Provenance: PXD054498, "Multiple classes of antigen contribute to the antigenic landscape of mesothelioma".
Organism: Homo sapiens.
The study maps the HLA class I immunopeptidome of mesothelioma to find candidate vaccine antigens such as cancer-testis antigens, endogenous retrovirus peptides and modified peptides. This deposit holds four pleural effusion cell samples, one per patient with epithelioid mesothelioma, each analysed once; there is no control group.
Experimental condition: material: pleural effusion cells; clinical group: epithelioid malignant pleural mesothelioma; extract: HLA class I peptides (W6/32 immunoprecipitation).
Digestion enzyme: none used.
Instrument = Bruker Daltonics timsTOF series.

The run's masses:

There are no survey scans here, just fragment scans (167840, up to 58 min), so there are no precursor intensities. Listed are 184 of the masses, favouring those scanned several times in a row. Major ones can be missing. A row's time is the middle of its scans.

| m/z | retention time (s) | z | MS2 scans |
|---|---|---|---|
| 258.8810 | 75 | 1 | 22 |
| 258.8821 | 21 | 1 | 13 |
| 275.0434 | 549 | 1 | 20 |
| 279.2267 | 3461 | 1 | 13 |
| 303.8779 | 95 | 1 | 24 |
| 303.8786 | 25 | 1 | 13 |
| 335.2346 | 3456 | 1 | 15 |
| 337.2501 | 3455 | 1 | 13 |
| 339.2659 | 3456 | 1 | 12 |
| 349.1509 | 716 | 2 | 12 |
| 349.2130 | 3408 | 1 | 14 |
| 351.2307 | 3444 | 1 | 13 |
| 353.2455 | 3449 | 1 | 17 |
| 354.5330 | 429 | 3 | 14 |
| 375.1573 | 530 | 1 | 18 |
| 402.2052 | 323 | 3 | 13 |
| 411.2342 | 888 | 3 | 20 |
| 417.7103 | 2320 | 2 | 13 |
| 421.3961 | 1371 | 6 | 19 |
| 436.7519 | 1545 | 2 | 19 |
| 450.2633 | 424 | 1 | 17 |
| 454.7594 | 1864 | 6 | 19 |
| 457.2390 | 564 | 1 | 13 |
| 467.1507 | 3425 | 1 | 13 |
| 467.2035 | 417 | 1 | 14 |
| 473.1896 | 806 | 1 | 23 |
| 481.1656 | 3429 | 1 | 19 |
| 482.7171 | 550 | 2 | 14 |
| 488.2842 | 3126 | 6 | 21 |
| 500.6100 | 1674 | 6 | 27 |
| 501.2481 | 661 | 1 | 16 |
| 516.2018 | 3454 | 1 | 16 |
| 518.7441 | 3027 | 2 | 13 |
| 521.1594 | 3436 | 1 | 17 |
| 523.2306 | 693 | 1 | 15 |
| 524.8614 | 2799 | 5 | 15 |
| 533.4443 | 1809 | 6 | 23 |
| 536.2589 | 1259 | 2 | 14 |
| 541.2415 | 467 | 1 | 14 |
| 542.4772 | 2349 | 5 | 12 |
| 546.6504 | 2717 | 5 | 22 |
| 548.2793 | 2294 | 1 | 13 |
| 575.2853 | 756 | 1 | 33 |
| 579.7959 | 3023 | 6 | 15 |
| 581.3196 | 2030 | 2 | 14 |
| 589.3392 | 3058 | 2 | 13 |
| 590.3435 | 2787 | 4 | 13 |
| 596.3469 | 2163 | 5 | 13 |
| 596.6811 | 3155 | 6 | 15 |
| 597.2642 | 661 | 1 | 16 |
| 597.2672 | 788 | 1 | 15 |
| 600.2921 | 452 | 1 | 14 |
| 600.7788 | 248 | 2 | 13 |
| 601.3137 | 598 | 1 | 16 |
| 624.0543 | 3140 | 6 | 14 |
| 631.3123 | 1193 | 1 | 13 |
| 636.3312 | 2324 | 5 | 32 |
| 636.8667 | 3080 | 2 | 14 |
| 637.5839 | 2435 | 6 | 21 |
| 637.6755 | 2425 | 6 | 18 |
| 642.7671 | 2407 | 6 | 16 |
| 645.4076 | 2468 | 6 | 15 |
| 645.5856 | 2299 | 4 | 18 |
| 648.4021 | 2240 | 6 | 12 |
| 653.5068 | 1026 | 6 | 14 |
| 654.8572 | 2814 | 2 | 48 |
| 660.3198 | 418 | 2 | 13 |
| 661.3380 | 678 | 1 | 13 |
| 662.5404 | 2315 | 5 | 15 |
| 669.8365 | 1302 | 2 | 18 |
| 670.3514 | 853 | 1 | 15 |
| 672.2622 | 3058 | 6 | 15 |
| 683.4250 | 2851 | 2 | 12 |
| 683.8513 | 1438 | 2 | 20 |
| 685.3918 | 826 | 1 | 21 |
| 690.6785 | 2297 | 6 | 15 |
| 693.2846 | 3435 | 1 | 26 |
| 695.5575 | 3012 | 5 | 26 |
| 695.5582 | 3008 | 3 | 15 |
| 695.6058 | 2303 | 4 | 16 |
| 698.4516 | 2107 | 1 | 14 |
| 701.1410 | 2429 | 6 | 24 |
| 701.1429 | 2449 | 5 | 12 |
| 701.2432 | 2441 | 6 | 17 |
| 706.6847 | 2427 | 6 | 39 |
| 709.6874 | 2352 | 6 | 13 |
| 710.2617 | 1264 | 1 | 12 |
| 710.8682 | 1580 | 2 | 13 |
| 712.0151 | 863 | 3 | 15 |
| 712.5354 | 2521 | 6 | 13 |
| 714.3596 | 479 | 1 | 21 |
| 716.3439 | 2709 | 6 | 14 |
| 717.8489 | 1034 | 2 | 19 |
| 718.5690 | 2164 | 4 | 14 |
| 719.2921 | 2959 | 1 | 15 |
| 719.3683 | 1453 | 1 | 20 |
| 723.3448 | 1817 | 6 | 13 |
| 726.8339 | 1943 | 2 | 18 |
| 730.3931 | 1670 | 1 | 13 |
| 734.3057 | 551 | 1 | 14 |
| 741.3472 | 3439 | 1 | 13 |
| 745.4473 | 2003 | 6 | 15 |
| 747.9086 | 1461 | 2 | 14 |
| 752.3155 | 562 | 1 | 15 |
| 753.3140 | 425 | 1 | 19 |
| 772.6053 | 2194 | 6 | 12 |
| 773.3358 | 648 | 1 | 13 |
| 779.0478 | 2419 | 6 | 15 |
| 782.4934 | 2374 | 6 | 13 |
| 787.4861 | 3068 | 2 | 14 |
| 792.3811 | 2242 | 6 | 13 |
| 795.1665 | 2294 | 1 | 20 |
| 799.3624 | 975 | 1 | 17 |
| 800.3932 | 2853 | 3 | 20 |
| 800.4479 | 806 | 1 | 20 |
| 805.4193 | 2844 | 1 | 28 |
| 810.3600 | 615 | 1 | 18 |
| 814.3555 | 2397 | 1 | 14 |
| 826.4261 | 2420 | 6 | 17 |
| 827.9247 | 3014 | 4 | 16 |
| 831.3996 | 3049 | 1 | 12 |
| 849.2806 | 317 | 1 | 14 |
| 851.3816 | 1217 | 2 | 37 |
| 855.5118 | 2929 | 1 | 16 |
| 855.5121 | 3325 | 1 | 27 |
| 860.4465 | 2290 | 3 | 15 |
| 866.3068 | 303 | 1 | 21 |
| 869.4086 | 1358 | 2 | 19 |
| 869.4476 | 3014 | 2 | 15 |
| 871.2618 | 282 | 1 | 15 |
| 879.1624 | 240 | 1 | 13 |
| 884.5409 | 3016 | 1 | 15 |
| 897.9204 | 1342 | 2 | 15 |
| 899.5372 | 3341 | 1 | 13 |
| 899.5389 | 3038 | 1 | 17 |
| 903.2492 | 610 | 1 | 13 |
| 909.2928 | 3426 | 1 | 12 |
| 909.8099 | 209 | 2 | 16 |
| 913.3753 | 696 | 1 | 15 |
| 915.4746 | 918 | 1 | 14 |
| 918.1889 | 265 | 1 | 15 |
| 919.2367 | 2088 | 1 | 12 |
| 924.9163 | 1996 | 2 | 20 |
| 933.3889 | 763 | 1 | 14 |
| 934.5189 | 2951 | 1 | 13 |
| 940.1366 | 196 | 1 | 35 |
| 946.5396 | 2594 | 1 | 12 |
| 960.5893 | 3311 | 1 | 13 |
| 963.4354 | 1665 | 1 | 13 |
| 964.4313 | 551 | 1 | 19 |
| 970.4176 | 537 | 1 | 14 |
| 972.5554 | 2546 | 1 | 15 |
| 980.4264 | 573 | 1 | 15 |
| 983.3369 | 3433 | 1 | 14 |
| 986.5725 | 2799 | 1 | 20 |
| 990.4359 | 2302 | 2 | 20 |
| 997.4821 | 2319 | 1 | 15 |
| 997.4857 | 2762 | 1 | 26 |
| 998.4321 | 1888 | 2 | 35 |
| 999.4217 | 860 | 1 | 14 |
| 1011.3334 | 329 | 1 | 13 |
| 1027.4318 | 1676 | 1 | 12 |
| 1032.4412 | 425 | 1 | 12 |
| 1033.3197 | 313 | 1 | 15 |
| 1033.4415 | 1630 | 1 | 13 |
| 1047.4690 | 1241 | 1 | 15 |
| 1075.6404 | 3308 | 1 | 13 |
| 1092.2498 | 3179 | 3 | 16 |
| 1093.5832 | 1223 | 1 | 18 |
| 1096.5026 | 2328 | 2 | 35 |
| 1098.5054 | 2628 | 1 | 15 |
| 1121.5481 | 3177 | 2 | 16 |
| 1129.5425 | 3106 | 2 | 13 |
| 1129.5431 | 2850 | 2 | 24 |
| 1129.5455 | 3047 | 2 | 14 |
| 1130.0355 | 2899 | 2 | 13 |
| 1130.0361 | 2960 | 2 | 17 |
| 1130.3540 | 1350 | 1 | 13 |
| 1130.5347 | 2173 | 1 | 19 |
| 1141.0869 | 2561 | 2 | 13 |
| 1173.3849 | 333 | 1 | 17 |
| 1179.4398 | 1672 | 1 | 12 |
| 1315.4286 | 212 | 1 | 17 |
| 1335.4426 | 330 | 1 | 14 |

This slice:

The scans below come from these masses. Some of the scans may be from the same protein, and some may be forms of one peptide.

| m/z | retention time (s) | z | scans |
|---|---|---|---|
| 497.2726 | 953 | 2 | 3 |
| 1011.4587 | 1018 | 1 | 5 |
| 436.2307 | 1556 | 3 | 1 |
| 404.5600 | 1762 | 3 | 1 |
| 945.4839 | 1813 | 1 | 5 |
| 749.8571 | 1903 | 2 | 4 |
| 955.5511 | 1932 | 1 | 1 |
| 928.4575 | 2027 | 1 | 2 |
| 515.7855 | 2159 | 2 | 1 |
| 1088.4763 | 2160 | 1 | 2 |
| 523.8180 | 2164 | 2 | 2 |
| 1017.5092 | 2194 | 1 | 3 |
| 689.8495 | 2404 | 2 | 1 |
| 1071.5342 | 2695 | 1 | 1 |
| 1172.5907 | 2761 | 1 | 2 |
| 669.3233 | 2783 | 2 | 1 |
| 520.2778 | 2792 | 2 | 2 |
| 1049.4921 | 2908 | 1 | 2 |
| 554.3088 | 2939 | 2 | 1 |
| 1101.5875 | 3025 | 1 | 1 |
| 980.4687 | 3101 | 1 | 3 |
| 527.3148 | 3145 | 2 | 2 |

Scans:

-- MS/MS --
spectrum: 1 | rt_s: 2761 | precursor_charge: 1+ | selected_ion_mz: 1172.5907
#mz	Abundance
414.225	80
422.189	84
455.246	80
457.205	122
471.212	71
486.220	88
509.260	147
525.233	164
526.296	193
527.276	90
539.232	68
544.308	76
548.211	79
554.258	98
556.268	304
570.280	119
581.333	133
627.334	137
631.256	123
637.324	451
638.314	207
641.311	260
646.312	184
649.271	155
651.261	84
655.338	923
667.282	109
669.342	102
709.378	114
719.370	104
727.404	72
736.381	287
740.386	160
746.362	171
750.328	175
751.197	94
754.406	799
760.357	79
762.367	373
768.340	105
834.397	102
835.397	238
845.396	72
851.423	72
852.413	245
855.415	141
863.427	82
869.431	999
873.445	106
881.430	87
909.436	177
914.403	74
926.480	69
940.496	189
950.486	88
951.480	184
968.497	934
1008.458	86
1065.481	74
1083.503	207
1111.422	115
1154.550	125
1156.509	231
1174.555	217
Shortlist:
  EVALNQVDVW (prob. 0.99)
Source protein: ER membrane protein complex subunit 9 (EMC9, Q9Y3B6)
Ions assigned: 457.21 [internal NQVD]; 527.28 [b5]; 627.33 [a6]; 637.32 [b6-H2O]; 638.31 [b6-NH3]; 646.31 [y5]; 655.34 [b6]; 754.41 [b7]; 760.36 [y6]; 851.42 [b8-H2O]; 852.41 [b8-NH3]; 869.43 [b8]; 873.45 [y7]; 926.48 [y8-H2O]; 940.50 [a9]; 950.49 [b9-H2O]; 951.48 [b9-NH3]; 968.50 [b9]

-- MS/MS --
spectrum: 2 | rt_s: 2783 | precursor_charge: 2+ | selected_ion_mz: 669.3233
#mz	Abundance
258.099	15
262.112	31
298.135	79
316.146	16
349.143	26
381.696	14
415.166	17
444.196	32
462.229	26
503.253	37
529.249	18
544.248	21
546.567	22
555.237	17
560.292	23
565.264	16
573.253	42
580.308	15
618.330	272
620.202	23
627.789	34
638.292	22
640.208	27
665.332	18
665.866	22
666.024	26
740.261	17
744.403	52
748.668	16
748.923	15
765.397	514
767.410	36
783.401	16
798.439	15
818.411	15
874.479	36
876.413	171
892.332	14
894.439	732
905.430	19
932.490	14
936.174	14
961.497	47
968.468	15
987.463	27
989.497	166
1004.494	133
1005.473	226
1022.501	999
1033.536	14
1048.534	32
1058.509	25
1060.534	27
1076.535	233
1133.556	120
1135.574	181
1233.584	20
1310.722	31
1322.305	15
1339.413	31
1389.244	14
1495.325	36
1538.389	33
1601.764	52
Shortlist:
  DSIQEFRLSGW (prob. 0.99)
Source protein: Patatin-like phospholipase domain-containing protein 6 (PNPLA6, Q8IY17)
Ions assigned: 262.11 [y2]; 298.14 [b3-H2O]; 316.15 [b3]; 349.14 [y3]; 444.20 [b4]; 462.23 [y4]; 555.24 [b5-H2O]; 573.25 [b5]; 618.33 [y5]; 765.40 [y6]; 876.41 [b7]; 894.44 [y7]; 961.50 [a8]; 989.50 [b8]; 1004.49 [y8-H2O]; 1005.47 [y8-NH3]; 1022.50 [y8]; 1048.53 [a9]; 1058.51 [b9-H2O]; 1076.54 [b9]; 1133.56 [b10]; 1135.57 [y9]

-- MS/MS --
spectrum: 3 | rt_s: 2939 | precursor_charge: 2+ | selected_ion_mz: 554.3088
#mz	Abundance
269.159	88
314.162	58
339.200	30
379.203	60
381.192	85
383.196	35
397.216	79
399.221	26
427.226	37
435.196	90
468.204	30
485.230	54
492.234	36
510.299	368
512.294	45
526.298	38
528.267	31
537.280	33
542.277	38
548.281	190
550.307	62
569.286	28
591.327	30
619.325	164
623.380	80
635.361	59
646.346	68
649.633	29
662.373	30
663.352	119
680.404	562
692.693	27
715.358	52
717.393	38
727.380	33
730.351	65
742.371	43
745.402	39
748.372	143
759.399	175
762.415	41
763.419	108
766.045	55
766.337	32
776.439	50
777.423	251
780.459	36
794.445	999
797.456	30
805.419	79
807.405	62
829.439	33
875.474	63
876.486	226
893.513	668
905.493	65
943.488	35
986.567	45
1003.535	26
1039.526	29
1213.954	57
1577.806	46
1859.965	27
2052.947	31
Shortlist:
  DVVNGLLQHI (prob. 0.99)
Source protein: 7-methylguanosine phosphate-specific 5'-nucleotidase (NT5C3B, Q969T7)
Ions assigned: 269.16 [y2]; 379.20 [y3-H2O]; 397.22 [y3]; 468.20 [b5-NH3]; 485.23 [b5]; 510.30 [y4]; 623.38 [y5]; 680.40 [y6]; 777.42 [y7-NH3]; 794.45 [y7]; 876.49 [y8-NH3]; 893.51 [y8]

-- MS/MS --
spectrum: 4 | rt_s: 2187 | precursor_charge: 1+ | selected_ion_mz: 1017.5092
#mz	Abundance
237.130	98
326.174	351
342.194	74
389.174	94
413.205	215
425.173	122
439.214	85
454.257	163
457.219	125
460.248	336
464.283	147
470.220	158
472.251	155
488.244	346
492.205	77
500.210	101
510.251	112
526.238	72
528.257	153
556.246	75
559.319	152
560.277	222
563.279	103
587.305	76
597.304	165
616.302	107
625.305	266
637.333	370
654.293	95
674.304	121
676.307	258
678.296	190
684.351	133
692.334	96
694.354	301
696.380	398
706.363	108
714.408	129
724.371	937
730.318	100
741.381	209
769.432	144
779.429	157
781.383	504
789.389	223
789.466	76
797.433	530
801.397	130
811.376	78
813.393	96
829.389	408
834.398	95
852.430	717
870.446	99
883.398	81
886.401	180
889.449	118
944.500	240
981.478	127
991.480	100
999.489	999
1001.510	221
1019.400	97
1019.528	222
Shortlist:
  HVSGPFVQF (prob. 0.98)
Source protein: DENN domain-containing protein 2D (DENND2D, Q9H6A0)
Ions assigned: 237.13 [b2]; 389.17 [internal SGPF]; 472.25 [internal PFVQ]; 597.30 [a6]; 625.31 [b6]; 637.33 [y5]; 694.35 [y6]; 696.38 [a7]; 706.36 [b7-H2O]; 724.37 [b7]; 781.38 [y7]; 852.43 [b8]; 999.49 [p-H2O]
Probably mixed in: EVIDFSHGL (1+), giving 342.19 [b3]; 413.21 [y4]; 457.22 [b4]; 560.28 [y5]

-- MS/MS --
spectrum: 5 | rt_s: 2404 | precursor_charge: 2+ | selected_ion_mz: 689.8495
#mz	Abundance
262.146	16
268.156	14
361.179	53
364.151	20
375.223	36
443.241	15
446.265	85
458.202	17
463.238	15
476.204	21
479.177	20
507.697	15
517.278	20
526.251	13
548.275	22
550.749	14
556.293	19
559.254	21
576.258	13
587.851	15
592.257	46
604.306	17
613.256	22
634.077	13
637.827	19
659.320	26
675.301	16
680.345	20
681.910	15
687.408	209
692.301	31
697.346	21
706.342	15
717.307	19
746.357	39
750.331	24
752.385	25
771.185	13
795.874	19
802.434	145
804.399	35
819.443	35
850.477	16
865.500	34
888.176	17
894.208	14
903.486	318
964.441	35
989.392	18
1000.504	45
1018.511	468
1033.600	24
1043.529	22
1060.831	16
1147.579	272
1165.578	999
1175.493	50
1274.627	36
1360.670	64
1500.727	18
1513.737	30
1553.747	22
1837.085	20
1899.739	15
Shortlist:
  NVFDTDLQALSR (prob. 0.99)
Source protein: Sarcoplasmic/endoplasmic reticulum calcium ATPase 3 (ATP2A3, Q93084)
Ions assigned: 262.15 [y2]; 361.18 [b3]; 364.15 [internal FDT]; 375.22 [y3]; 443.24 [y8-H2O^2]; 446.27 [y4]; 458.20 [b4-H2O]; 476.20 [b4]; 479.18 [internal FDTD]; 556.29 [y5-H2O]; 559.25 [b5-H2O]; 687.41 [y6]; 692.30 [b6]; 802.43 [y7]; 903.49 [y8]; 1000.50 [y9-H2O]; 1018.51 [y9]; 1147.58 [y10-H2O]; 1165.58 [y10]

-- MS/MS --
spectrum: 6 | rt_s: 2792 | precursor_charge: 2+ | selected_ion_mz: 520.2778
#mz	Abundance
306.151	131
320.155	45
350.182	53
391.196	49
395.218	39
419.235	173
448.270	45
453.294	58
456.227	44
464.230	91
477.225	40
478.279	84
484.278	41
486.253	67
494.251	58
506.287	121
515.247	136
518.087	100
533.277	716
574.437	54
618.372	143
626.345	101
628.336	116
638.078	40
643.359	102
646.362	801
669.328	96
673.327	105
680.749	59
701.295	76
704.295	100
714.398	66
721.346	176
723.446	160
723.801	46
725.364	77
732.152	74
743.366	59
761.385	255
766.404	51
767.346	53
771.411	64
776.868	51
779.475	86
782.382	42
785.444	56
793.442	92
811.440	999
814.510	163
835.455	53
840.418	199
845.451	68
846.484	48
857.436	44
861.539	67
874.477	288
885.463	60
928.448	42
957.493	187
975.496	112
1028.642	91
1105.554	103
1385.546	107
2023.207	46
Shortlist:
  DIPAHLNIF (prob. 0.99)
Source protein: Mediator of RNA polymerase II transcription subunit 14 (MED14, O60244)
Ions assigned: 306.15 [internal PAH]; 419.24 [internal IPAH]; 478.28 [internal HLNI]; 506.29 [y4]; 533.28 [internal PAHLN]; 626.35 [y5-NH3]; 643.36 [y5]; 646.36 [internal PAHLNI]; 714.40 [y6]; 743.37 [b7-H2O]; 761.39 [b7]; 811.44 [y7]; 846.48 [a8]; 857.44 [b8-NH3]; 874.48 [b8]

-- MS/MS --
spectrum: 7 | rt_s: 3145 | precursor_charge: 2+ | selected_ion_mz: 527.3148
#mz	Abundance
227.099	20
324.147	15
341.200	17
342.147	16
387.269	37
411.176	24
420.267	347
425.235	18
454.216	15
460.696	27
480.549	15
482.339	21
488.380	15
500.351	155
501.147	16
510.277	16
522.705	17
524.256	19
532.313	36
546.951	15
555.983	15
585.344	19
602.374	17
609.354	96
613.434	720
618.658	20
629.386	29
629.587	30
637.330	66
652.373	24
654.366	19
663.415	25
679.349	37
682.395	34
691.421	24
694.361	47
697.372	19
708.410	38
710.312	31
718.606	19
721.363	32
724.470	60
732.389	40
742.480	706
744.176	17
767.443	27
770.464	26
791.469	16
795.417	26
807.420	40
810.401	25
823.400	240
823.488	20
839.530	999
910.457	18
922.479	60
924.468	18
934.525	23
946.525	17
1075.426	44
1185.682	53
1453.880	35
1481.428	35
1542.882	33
Shortlist:
  DVPELIRVI (prob. 0.98)
Source protein: CAP-Gly domain-containing linker protein 4 (CLIP4, Q8N3C7)
Ions assigned: 227.10 [internal PE]; 387.27 [y3]; 420.27 [y7^2]; 482.34 [y4-H2O]; 500.35 [y4]; 613.43 [y5]; 724.47 [y6-H2O]; 742.48 [y6]; 839.53 [y7]

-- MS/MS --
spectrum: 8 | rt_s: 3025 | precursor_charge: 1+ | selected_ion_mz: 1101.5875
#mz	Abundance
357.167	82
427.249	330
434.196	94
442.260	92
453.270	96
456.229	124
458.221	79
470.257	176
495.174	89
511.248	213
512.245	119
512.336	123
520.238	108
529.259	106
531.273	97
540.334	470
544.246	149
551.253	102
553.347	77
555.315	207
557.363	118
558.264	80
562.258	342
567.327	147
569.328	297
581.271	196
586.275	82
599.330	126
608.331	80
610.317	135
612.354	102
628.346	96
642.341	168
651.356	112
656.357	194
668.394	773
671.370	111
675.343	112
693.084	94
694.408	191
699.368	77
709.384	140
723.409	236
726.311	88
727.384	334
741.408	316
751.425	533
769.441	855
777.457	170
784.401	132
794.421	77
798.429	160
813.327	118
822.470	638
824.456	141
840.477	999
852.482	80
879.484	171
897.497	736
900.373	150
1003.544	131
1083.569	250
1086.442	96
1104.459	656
Shortlist:
  VVIDLQTAGW (prob. 0.99)
Source protein: LLGL scribble cell polarity complex component 2 (LLGL2, Q6P1M3)
Ions assigned: 427.25 [b4]; 434.20 [y4]; 458.22 [internal DLQT]; 470.26 [internal IDLQ]; 512.34 [a5]; 540.33 [b5]; 544.25 [y5-H2O]; 562.26 [y5]; 668.39 [b6]; 675.34 [y6]; 751.43 [b7-H2O]; 769.44 [b7]; 822.47 [b8-H2O]; 840.48 [b8]; 879.48 [b9-H2O]; 897.50 [b9]; 1083.57 [p-H2O]

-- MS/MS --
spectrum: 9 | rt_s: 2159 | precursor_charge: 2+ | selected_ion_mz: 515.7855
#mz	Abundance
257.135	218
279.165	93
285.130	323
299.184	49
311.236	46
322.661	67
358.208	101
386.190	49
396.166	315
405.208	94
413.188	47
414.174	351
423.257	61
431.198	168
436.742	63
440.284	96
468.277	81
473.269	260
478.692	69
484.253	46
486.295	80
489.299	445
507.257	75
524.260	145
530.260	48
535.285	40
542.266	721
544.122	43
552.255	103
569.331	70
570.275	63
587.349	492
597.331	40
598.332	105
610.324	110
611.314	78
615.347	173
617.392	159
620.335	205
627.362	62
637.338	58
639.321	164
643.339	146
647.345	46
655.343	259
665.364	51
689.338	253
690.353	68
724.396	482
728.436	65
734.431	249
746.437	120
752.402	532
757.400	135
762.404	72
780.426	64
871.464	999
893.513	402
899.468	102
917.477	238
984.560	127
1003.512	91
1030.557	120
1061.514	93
Shortlist:
  HFEKPLFL (prob. 0.99)
Source protein: Patatin-like phospholipase domain-containing protein 6 (PNPLA6, Q8IY17) (or a close relative)
Ions assigned: 257.14 [a2]; 279.17 [y2]; 285.13 [b2]; 358.21 [internal PLF]; 396.17 [b3-H2O]; 405.21 [internal FEK]; 414.17 [b3]; 468.28 [internal EKPL]; 486.30 [internal KPLF]; 489.30 [y4]; 507.26 [p-NH3^2]; 524.26 [b4-H2O]; 542.27 [b4]; 617.39 [y5]; 639.32 [b5]; 724.40 [a6]; 728.44 [y6-H2O]; 746.44 [y6]; 752.40 [b6]; 871.46 [a7]; 893.51 [y7]; 899.47 [b7]; 1030.56 [p]

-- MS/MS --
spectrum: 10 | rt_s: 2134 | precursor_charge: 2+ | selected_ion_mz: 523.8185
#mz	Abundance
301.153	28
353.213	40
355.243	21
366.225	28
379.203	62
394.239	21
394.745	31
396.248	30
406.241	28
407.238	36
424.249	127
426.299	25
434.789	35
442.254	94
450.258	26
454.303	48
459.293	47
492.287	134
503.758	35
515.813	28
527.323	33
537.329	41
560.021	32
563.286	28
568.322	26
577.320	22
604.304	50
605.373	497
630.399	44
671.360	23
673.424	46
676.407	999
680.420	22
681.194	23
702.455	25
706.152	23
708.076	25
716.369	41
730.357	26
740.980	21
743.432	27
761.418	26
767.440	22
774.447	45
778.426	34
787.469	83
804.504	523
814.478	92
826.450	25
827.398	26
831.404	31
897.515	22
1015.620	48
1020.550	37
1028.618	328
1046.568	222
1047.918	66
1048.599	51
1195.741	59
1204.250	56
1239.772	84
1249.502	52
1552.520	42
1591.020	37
Shortlist:
  ELKAILRGF (prob. 0.99)
Source protein: Mediator of RNA polymerase II transcription subunit 14 (MED14, O60244)
Ions assigned: 353.21 [b3-H2O]; 379.20 [y3]; 394.24 [y7-NH3^2]; 424.25 [b4-H2O]; 426.30 [internal LKAI]; 442.25 [b4]; 454.30 [internal AILR]; 459.29 [y8^2]; 492.29 [y4]; 537.33 [b5-H2O]; 605.37 [y5]; 676.41 [y6]; 787.47 [y7-NH3]; 804.50 [y7]

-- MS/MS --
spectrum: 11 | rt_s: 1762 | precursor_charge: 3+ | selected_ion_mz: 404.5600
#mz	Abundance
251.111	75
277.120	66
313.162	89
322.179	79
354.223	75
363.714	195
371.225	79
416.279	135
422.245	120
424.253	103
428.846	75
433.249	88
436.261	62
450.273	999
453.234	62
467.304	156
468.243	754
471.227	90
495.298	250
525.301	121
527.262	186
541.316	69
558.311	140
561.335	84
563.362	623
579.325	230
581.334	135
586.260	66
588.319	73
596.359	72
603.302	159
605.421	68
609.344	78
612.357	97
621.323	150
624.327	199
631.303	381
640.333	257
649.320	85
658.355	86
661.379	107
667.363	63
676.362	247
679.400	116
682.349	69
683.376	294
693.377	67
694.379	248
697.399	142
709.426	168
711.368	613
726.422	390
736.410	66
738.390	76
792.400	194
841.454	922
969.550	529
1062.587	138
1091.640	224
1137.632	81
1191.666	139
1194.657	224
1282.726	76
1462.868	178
Shortlist:
  ELKDYLKRF (prob. 0.99)
Source protein: Putative E3 ubiquitin-protein ligase UBR7 (UBR7, Q8N806)
Ions assigned: 322.18 [y2]; 363.71 [y5^2]; 371.23 [b3]; 433.25 [y3-NH3]; 450.27 [y3]; 468.24 [b4-H2O]; 563.36 [y4]; 621.32 [a5]; 631.30 [b5-H2O]; 649.32 [b5]; 709.43 [y5-NH3]; 726.42 [y5]; 841.45 [y6]; 969.55 [y7]

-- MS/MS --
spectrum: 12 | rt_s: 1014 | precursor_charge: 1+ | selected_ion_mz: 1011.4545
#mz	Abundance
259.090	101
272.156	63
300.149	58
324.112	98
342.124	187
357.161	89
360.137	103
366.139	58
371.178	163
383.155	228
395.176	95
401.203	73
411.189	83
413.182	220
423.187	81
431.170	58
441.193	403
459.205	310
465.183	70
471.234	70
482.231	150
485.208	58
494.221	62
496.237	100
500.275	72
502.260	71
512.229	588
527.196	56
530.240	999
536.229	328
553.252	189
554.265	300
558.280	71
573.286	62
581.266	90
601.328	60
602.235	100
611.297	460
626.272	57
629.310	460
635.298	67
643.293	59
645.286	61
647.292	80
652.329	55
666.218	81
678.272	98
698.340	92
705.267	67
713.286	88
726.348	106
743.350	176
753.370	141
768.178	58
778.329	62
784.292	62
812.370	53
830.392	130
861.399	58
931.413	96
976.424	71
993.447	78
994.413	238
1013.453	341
Shortlist:
  EETVAVNSY (prob. 0.99)
Source protein: Lipopolysaccharide-induced tumor necrosis factor-alpha factor (LITAF, Q99732)
Ions assigned: 259.09 [b2]; 272.16 [internal TVA]; 360.14 [b3]; 383.16 [y3]; 401.20 [internal ETVA]; 441.19 [b4-H2O]; 459.21 [b4]; 512.23 [b5-H2O]; 530.24 [b5]; 536.23 [y5-NH3]; 553.25 [y5]; 611.30 [b6-H2O]; 629.31 [b6]; 635.30 [y6-NH3]; 652.33 [y6]; 743.35 [b7]; 753.37 [y7]; 812.37 [b8-H2O]; 830.39 [b8]; 993.45 [p-H2O]

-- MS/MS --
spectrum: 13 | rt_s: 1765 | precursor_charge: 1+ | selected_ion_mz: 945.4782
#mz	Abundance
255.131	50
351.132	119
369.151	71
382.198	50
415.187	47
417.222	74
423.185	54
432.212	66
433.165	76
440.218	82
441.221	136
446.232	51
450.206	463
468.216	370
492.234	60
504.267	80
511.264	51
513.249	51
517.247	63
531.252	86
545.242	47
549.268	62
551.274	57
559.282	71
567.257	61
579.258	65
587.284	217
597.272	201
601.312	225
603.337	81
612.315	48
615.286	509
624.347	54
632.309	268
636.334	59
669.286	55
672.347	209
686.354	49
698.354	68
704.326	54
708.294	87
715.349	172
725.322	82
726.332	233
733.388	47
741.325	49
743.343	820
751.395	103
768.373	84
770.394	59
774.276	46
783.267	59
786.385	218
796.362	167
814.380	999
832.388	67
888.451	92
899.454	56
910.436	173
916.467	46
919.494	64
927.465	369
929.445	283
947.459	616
Shortlist:
  GHSSVFQAL (prob. 0.99)
Source protein: Zinc transporter ZIP11 (SLC39A11, Q8N1S5)
Ions assigned: 369.15 [b4]; 440.22 [a5]; 446.23 [internal VFQA]; 450.21 [b5-H2O]; 468.22 [b5]; 587.28 [a6]; 597.27 [b6-H2O]; 615.29 [b6]; 715.35 [a7]; 733.39 [y7-H2O]; 743.34 [b7]; 751.40 [y7]; 786.39 [a8]; 796.36 [b8-H2O]; 814.38 [b8]; 888.45 [y8]; 927.47 [p-H2O]

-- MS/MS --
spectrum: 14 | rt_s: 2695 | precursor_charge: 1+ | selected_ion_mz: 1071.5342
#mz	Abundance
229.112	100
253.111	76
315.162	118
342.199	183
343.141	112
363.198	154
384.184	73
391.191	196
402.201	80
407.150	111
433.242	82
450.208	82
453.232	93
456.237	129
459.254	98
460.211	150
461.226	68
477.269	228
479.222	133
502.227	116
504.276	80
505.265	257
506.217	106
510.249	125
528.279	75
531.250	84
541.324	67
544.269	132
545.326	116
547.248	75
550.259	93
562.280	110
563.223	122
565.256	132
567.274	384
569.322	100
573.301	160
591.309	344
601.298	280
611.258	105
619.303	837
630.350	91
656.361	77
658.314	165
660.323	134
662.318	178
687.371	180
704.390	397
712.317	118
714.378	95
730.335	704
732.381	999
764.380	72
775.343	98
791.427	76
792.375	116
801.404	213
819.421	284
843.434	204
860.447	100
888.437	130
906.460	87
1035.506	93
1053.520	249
Shortlist:
  EVIYGGLSSF (prob. 0.99)
Source protein: NALCN channel auxiliary factor 1 (NALF1, B1AL88)
Ions assigned: 229.11 [b2]; 253.11 [y2]; 315.16 [internal GGLS]; 342.20 [b3]; 391.19 [internal IYGG]; 433.24 [internal VIYG]; 453.23 [y4]; 477.27 [a4]; 505.27 [b4]; 510.25 [y5]; 544.27 [b5-H2O]; 562.28 [b5]; 567.27 [y6]; 591.31 [a6]; 601.30 [b6-H2O]; 619.30 [b6]; 704.39 [a7]; 712.32 [y7-H2O]; 714.38 [b7-H2O]; 730.34 [y7]; 732.38 [b7]; 791.43 [a8]; 801.40 [b8-H2O]; 819.42 [b8]; 843.43 [y8]; 888.44 [b9-H2O]; 906.46 [b9]; 1053.52 [p-H2O]

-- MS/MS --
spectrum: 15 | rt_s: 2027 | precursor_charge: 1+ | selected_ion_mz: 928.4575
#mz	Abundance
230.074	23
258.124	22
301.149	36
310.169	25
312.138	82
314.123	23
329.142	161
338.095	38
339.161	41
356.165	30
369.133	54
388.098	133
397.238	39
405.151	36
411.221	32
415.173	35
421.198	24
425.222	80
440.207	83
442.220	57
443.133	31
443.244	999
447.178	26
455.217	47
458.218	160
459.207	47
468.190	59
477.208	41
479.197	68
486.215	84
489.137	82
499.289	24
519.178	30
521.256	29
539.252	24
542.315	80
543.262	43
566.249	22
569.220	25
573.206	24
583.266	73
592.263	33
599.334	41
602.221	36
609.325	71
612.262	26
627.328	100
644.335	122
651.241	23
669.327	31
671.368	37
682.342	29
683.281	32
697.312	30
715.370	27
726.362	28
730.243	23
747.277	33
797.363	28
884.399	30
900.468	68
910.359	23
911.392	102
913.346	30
Shortlist:
  EEAGVPVDL (prob. 0.99)
Source protein: Patatin-like phospholipase domain-containing protein 6 (PNPLA6, Q8IY17)
Ions assigned: 369.13 [b4-H2O]; 411.22 [internal VPVD]; 443.24 [y4]; 458.22 [a5]; 486.22 [b5]; 542.32 [y5]; 583.27 [b6]; 599.33 [y6]; 682.34 [b7]; 797.36 [b8]

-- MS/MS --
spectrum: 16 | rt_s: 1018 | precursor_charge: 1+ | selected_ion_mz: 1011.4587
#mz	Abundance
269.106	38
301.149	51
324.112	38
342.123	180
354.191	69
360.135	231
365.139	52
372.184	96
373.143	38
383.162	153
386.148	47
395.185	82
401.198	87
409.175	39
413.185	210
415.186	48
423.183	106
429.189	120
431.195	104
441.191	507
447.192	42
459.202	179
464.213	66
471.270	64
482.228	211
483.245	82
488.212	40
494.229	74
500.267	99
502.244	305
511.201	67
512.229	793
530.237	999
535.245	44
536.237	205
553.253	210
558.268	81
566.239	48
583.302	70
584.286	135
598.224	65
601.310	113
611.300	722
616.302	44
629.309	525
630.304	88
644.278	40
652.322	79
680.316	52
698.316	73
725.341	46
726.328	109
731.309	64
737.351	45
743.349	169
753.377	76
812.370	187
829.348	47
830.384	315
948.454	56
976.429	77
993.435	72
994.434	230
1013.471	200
The same precursor as scan 12 and at about the same time. Recurring here: scan 12's b5, b6, b7, b8, y3, y5, y6 and y7.
Shortlist:
  EETVAVNSY (prob. 0.99)
Source protein: Lipopolysaccharide-induced tumor necrosis factor-alpha factor (LITAF, Q99732)
Ions assigned: 269.11 [y2]; 301.15 [internal VNS]; 360.14 [b3]; 365.14 [y3-H2O]; 372.18 [internal AVNS]; 383.16 [y3]; 401.20 [internal ETVA]; 441.19 [b4-H2O]; 459.20 [b4]; 464.21 [y4-H2O]; 482.23 [y4]; 502.24 [a5]; 512.23 [b5-H2O]; 530.24 [b5]; 535.25 [y5-H2O]; 536.24 [y5-NH3]; 553.25 [y5]; 601.31 [a6]; 611.30 [b6-H2O]; 629.31 [b6]; 630.30 [b6+i]; 652.32 [y6]; 725.34 [b7-H2O]; 726.33 [b7-NH3]; 743.35 [b7]; 753.38 [y7]; 812.37 [b8-H2O]; 830.38 [b8]; 993.44 [p-H2O]; 994.43 [p-NH3]

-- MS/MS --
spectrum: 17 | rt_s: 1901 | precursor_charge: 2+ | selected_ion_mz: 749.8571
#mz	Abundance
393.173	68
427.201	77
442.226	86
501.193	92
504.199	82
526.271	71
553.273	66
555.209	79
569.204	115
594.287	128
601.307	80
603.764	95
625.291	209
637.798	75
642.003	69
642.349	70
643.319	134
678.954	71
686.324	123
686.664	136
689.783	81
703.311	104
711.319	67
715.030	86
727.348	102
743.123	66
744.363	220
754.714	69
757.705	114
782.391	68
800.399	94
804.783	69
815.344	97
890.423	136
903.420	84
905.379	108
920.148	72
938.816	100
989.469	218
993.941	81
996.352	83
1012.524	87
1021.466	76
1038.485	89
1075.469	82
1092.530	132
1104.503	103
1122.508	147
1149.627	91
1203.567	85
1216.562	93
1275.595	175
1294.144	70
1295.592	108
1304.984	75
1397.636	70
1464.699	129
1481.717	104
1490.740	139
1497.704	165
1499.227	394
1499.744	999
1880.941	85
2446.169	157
Shortlist: not identified

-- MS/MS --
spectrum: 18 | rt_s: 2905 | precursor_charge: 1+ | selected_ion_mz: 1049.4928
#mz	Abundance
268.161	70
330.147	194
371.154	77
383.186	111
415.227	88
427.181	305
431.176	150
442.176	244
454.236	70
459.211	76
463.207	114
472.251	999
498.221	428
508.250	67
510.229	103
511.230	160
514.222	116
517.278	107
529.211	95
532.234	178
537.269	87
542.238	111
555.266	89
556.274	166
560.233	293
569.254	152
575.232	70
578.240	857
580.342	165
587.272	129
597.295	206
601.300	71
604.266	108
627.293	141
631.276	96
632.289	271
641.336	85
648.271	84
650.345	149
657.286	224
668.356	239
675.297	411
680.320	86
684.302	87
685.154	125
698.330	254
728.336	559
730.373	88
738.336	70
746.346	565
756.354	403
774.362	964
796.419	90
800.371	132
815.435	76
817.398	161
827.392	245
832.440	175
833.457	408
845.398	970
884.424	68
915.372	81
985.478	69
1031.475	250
Shortlist:
  FTVDDPVAW (prob. 0.99)
Source protein: Phosphatidate cytidylyltransferase, mitochondrial (TAMM41, Q96BW9)
Ions assigned: 268.16 [internal PVA]; 383.19 [internal DPVA]; 427.18 [internal VDDP]; 431.18 [internal TVDD]; 454.24 [y4-H2O]; 463.21 [b4]; 472.25 [y4]; 560.23 [b5-H2O]; 578.24 [b5]; 587.27 [y5]; 657.29 [b6-H2O]; 675.30 [b6]; 684.30 [y6-H2O]; 756.35 [b7-H2O]; 774.36 [b7]; 817.40 [a8]; 827.39 [b8-H2O]; 845.40 [b8]; 884.42 [y8-H2O]; 1031.48 [p-H2O]
Probably mixed in: DTPGAILQSF (1+), giving 371.15 [b4]; 555.27 [b6]; 668.36 [b7]; 796.42 [b8]; 832.44 [y8]

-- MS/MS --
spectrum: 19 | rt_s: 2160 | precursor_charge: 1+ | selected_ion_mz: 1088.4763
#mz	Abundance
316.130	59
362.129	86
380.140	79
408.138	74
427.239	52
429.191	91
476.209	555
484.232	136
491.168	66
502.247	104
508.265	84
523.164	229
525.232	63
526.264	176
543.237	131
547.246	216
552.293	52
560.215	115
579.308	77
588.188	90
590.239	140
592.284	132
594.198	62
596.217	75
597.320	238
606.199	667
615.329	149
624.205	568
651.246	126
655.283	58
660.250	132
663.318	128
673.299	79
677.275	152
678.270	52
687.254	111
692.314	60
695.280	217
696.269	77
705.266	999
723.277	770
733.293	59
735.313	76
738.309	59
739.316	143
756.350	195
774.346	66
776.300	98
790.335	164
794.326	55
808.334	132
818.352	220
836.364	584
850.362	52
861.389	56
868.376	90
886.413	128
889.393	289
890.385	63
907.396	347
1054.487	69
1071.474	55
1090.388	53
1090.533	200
Shortlist:
  DEYDTVLAY (prob. 0.99)
Source protein: Putative E3 ubiquitin-protein ligase UBR7 (UBR7, Q8N806)
Ions assigned: 380.14 [a3]; 408.14 [b3]; 523.16 [b4]; 596.22 [a5]; 606.20 [b5-H2O]; 624.21 [b5]; 695.28 [a6]; 705.27 [b6-H2O]; 723.28 [b6]; 818.35 [b7-H2O]; 836.36 [b7]; 889.39 [b8-H2O]; 890.39 [b8-H2O+i]; 907.40 [b8]

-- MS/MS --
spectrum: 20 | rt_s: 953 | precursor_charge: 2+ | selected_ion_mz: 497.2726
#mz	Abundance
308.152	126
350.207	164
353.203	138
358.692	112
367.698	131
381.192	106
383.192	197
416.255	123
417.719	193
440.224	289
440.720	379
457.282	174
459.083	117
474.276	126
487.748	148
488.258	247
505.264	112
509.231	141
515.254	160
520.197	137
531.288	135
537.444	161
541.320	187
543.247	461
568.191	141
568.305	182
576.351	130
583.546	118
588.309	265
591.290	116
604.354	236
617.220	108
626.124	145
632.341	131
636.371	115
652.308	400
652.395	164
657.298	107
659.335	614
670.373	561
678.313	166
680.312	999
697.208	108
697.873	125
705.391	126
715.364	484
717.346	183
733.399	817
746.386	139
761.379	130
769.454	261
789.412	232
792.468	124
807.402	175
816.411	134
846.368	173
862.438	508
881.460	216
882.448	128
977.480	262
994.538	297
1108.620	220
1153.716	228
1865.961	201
Shortlist: no reliable match

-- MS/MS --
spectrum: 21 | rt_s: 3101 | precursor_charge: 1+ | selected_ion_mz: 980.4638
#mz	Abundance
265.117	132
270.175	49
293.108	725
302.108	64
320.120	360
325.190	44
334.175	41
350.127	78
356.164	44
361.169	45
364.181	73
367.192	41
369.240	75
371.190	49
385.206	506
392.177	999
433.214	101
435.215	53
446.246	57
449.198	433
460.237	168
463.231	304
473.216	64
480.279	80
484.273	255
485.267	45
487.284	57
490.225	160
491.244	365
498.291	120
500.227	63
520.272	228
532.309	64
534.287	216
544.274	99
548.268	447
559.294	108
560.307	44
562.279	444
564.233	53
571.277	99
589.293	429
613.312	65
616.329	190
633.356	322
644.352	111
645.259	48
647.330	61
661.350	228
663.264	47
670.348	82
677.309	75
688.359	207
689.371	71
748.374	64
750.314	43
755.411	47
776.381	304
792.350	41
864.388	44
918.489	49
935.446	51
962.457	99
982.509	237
Shortlist:
  YEVVGLDW (prob. 0.99)
Source protein: Uroporphyrinogen decarboxylase (UROD, P06132)
Ions assigned: 265.12 [a2]; 270.18 [internal VGL]; 293.11 [b2]; 302.11 [y2-H2O]; 320.12 [y2]; 364.18 [a3]; 369.24 [internal VVGL]; 385.21 [internal EVVG]; 392.18 [b3]; 490.23 [y4]; 491.24 [b4]; 520.27 [a5]; 548.27 [b5]; 571.28 [y5-H2O]; 589.29 [y5]; 633.36 [a6]; 661.35 [b6]; 670.35 [y6-H2O]; 688.36 [y6]; 689.37 [y6+i]; 748.37 [a7]; 776.38 [b7]; 962.46 [p-H2O]

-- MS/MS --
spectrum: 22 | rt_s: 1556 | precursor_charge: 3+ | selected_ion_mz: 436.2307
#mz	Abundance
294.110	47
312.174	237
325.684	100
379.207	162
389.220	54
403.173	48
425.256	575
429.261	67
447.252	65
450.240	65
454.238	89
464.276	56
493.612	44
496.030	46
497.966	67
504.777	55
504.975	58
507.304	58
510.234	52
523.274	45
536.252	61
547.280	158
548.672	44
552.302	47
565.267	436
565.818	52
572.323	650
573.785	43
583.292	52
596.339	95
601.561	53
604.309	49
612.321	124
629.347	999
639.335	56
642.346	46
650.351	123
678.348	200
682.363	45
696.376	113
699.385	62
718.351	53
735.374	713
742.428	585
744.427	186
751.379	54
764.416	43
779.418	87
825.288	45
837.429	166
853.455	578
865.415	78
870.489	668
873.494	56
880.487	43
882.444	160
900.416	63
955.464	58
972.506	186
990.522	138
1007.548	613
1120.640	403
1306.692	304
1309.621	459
Shortlist:
  DAIHQLGFIHR (prob. 0.90)
Source protein: Serine/threonine-protein kinase 38-like (STK38L, Q9Y2H1)
Ions assigned: 312.17 [y2]; 379.21 [internal IHQ]; 425.26 [y3]; 450.24 [internal AIHQ]; 552.30 [y9-NH3^2]; 565.27 [b5]; 572.32 [y4]; 596.34 [y10^2]; 612.32 [y5-NH3]; 629.35 [y5]; 650.35 [a6]; 678.35 [b6]; 718.35 [b7-NH3]; 735.37 [b7]; 742.43 [y6]; 853.46 [y7-NH3]; 865.42 [b8-NH3]; 870.49 [y7]; 882.44 [b8]; 990.52 [y8-NH3]; 1007.55 [y8]; 1120.64 [y9]; 1306.69 [p]

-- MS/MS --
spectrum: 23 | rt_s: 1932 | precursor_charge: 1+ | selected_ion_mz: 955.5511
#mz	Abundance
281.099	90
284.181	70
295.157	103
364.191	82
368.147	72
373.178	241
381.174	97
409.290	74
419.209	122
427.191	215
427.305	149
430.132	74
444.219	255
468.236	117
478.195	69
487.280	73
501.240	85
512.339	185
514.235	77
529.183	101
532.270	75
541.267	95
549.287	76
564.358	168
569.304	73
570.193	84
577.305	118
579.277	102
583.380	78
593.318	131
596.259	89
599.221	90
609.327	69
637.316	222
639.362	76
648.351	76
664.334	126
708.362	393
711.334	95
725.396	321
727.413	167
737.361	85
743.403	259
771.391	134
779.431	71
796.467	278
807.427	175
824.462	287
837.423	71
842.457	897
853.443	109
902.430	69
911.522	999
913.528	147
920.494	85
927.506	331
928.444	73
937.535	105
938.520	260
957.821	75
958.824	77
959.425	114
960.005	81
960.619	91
Shortlist:
  TRDAPLAVL (prob. 0.99)
Source protein: TELO2-interacting protein 1 homolog (TTI1, O43156)
Ions assigned: 373.18 [b3]; 427.19 [b4-NH3]; 444.22 [b4]; 512.34 [y5]; 541.27 [b5]; 583.38 [y6]; 637.32 [b6-NH3]; 708.36 [b7-NH3]; 725.40 [b7]; 796.47 [a8]; 807.43 [b8-NH3]; 824.46 [b8]; 937.54 [p-H2O]; 938.52 [p-NH3]

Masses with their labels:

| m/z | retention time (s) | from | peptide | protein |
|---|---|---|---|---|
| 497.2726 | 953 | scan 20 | unassigned | - |
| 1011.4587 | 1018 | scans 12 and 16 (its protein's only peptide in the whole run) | EETVAVNSY | LITAF (rests on one peptide) |
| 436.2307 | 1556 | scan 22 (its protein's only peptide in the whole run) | DAIHQLGFIHR | STK38L (rests on one peptide) |
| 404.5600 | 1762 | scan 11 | ELKDYLKRF | UBR7 |
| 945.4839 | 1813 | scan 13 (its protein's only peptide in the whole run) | GHSSVFQAL | SLC39A11 (rests on one peptide) |
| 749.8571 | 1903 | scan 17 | unassigned | - |
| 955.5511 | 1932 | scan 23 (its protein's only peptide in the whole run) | TRDAPLAVL | TTI1 (rests on one peptide) |
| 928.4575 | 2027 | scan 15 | EEAGVPVDL | PNPLA6 |
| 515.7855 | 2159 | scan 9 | HFEKPLFL | PNPLA6 (or a close relative) |
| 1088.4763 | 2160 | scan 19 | DEYDTVLAY | UBR7 |
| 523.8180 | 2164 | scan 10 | ELKAILRGF | MED14 |
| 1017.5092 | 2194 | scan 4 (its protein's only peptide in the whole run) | HVSGPFVQF | DENND2D (rests on one peptide) |
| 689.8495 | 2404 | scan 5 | NVFDTDLQALSR | ATP2A3 |
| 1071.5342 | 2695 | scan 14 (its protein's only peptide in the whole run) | EVIYGGLSSF | NALF1 (rests on one peptide) |
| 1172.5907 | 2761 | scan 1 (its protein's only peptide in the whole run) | EVALNQVDVW | EMC9 (rests on one peptide) |
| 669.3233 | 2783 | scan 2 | DSIQEFRLSGW | PNPLA6 |
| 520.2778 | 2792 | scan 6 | DIPAHLNIF | MED14 |
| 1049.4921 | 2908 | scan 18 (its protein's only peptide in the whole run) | FTVDDPVAW | TAMM41 (rests on one peptide) |
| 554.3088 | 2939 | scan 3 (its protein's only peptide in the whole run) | DVVNGLLQHI | NT5C3B (rests on one peptide) |
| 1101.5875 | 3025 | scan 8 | VVIDLQTAGW | LLGL2 |
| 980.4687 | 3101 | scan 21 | YEVVGLDW | UROD |
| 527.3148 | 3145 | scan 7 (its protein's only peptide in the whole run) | DVPELIRVI | CLIP4 (rests on one peptide) |

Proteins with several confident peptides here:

- Scans 2, 9 and 15: 3 peptides of Patatin-like phospholipase domain-containing protein 6 (PNPLA6, Q8IY17). These scans cover residues 198-205, 831-841 and 1001-1009 of its 1375 residues. 1 of the peptides could also come from a close relative.
- Scans 6 and 10: 2 peptides of Mediator of RNA polymerase II transcription subunit 14 (MED14, O60244). These scans cover residues 415-423 and 789-797 of its 1454 residues.
- Scans 11 and 19: 2 peptides of Putative E3 ubiquitin-protein ligase UBR7 (UBR7, Q8N806). These scans cover residues 333-341 and 382-390 of its 425 residues.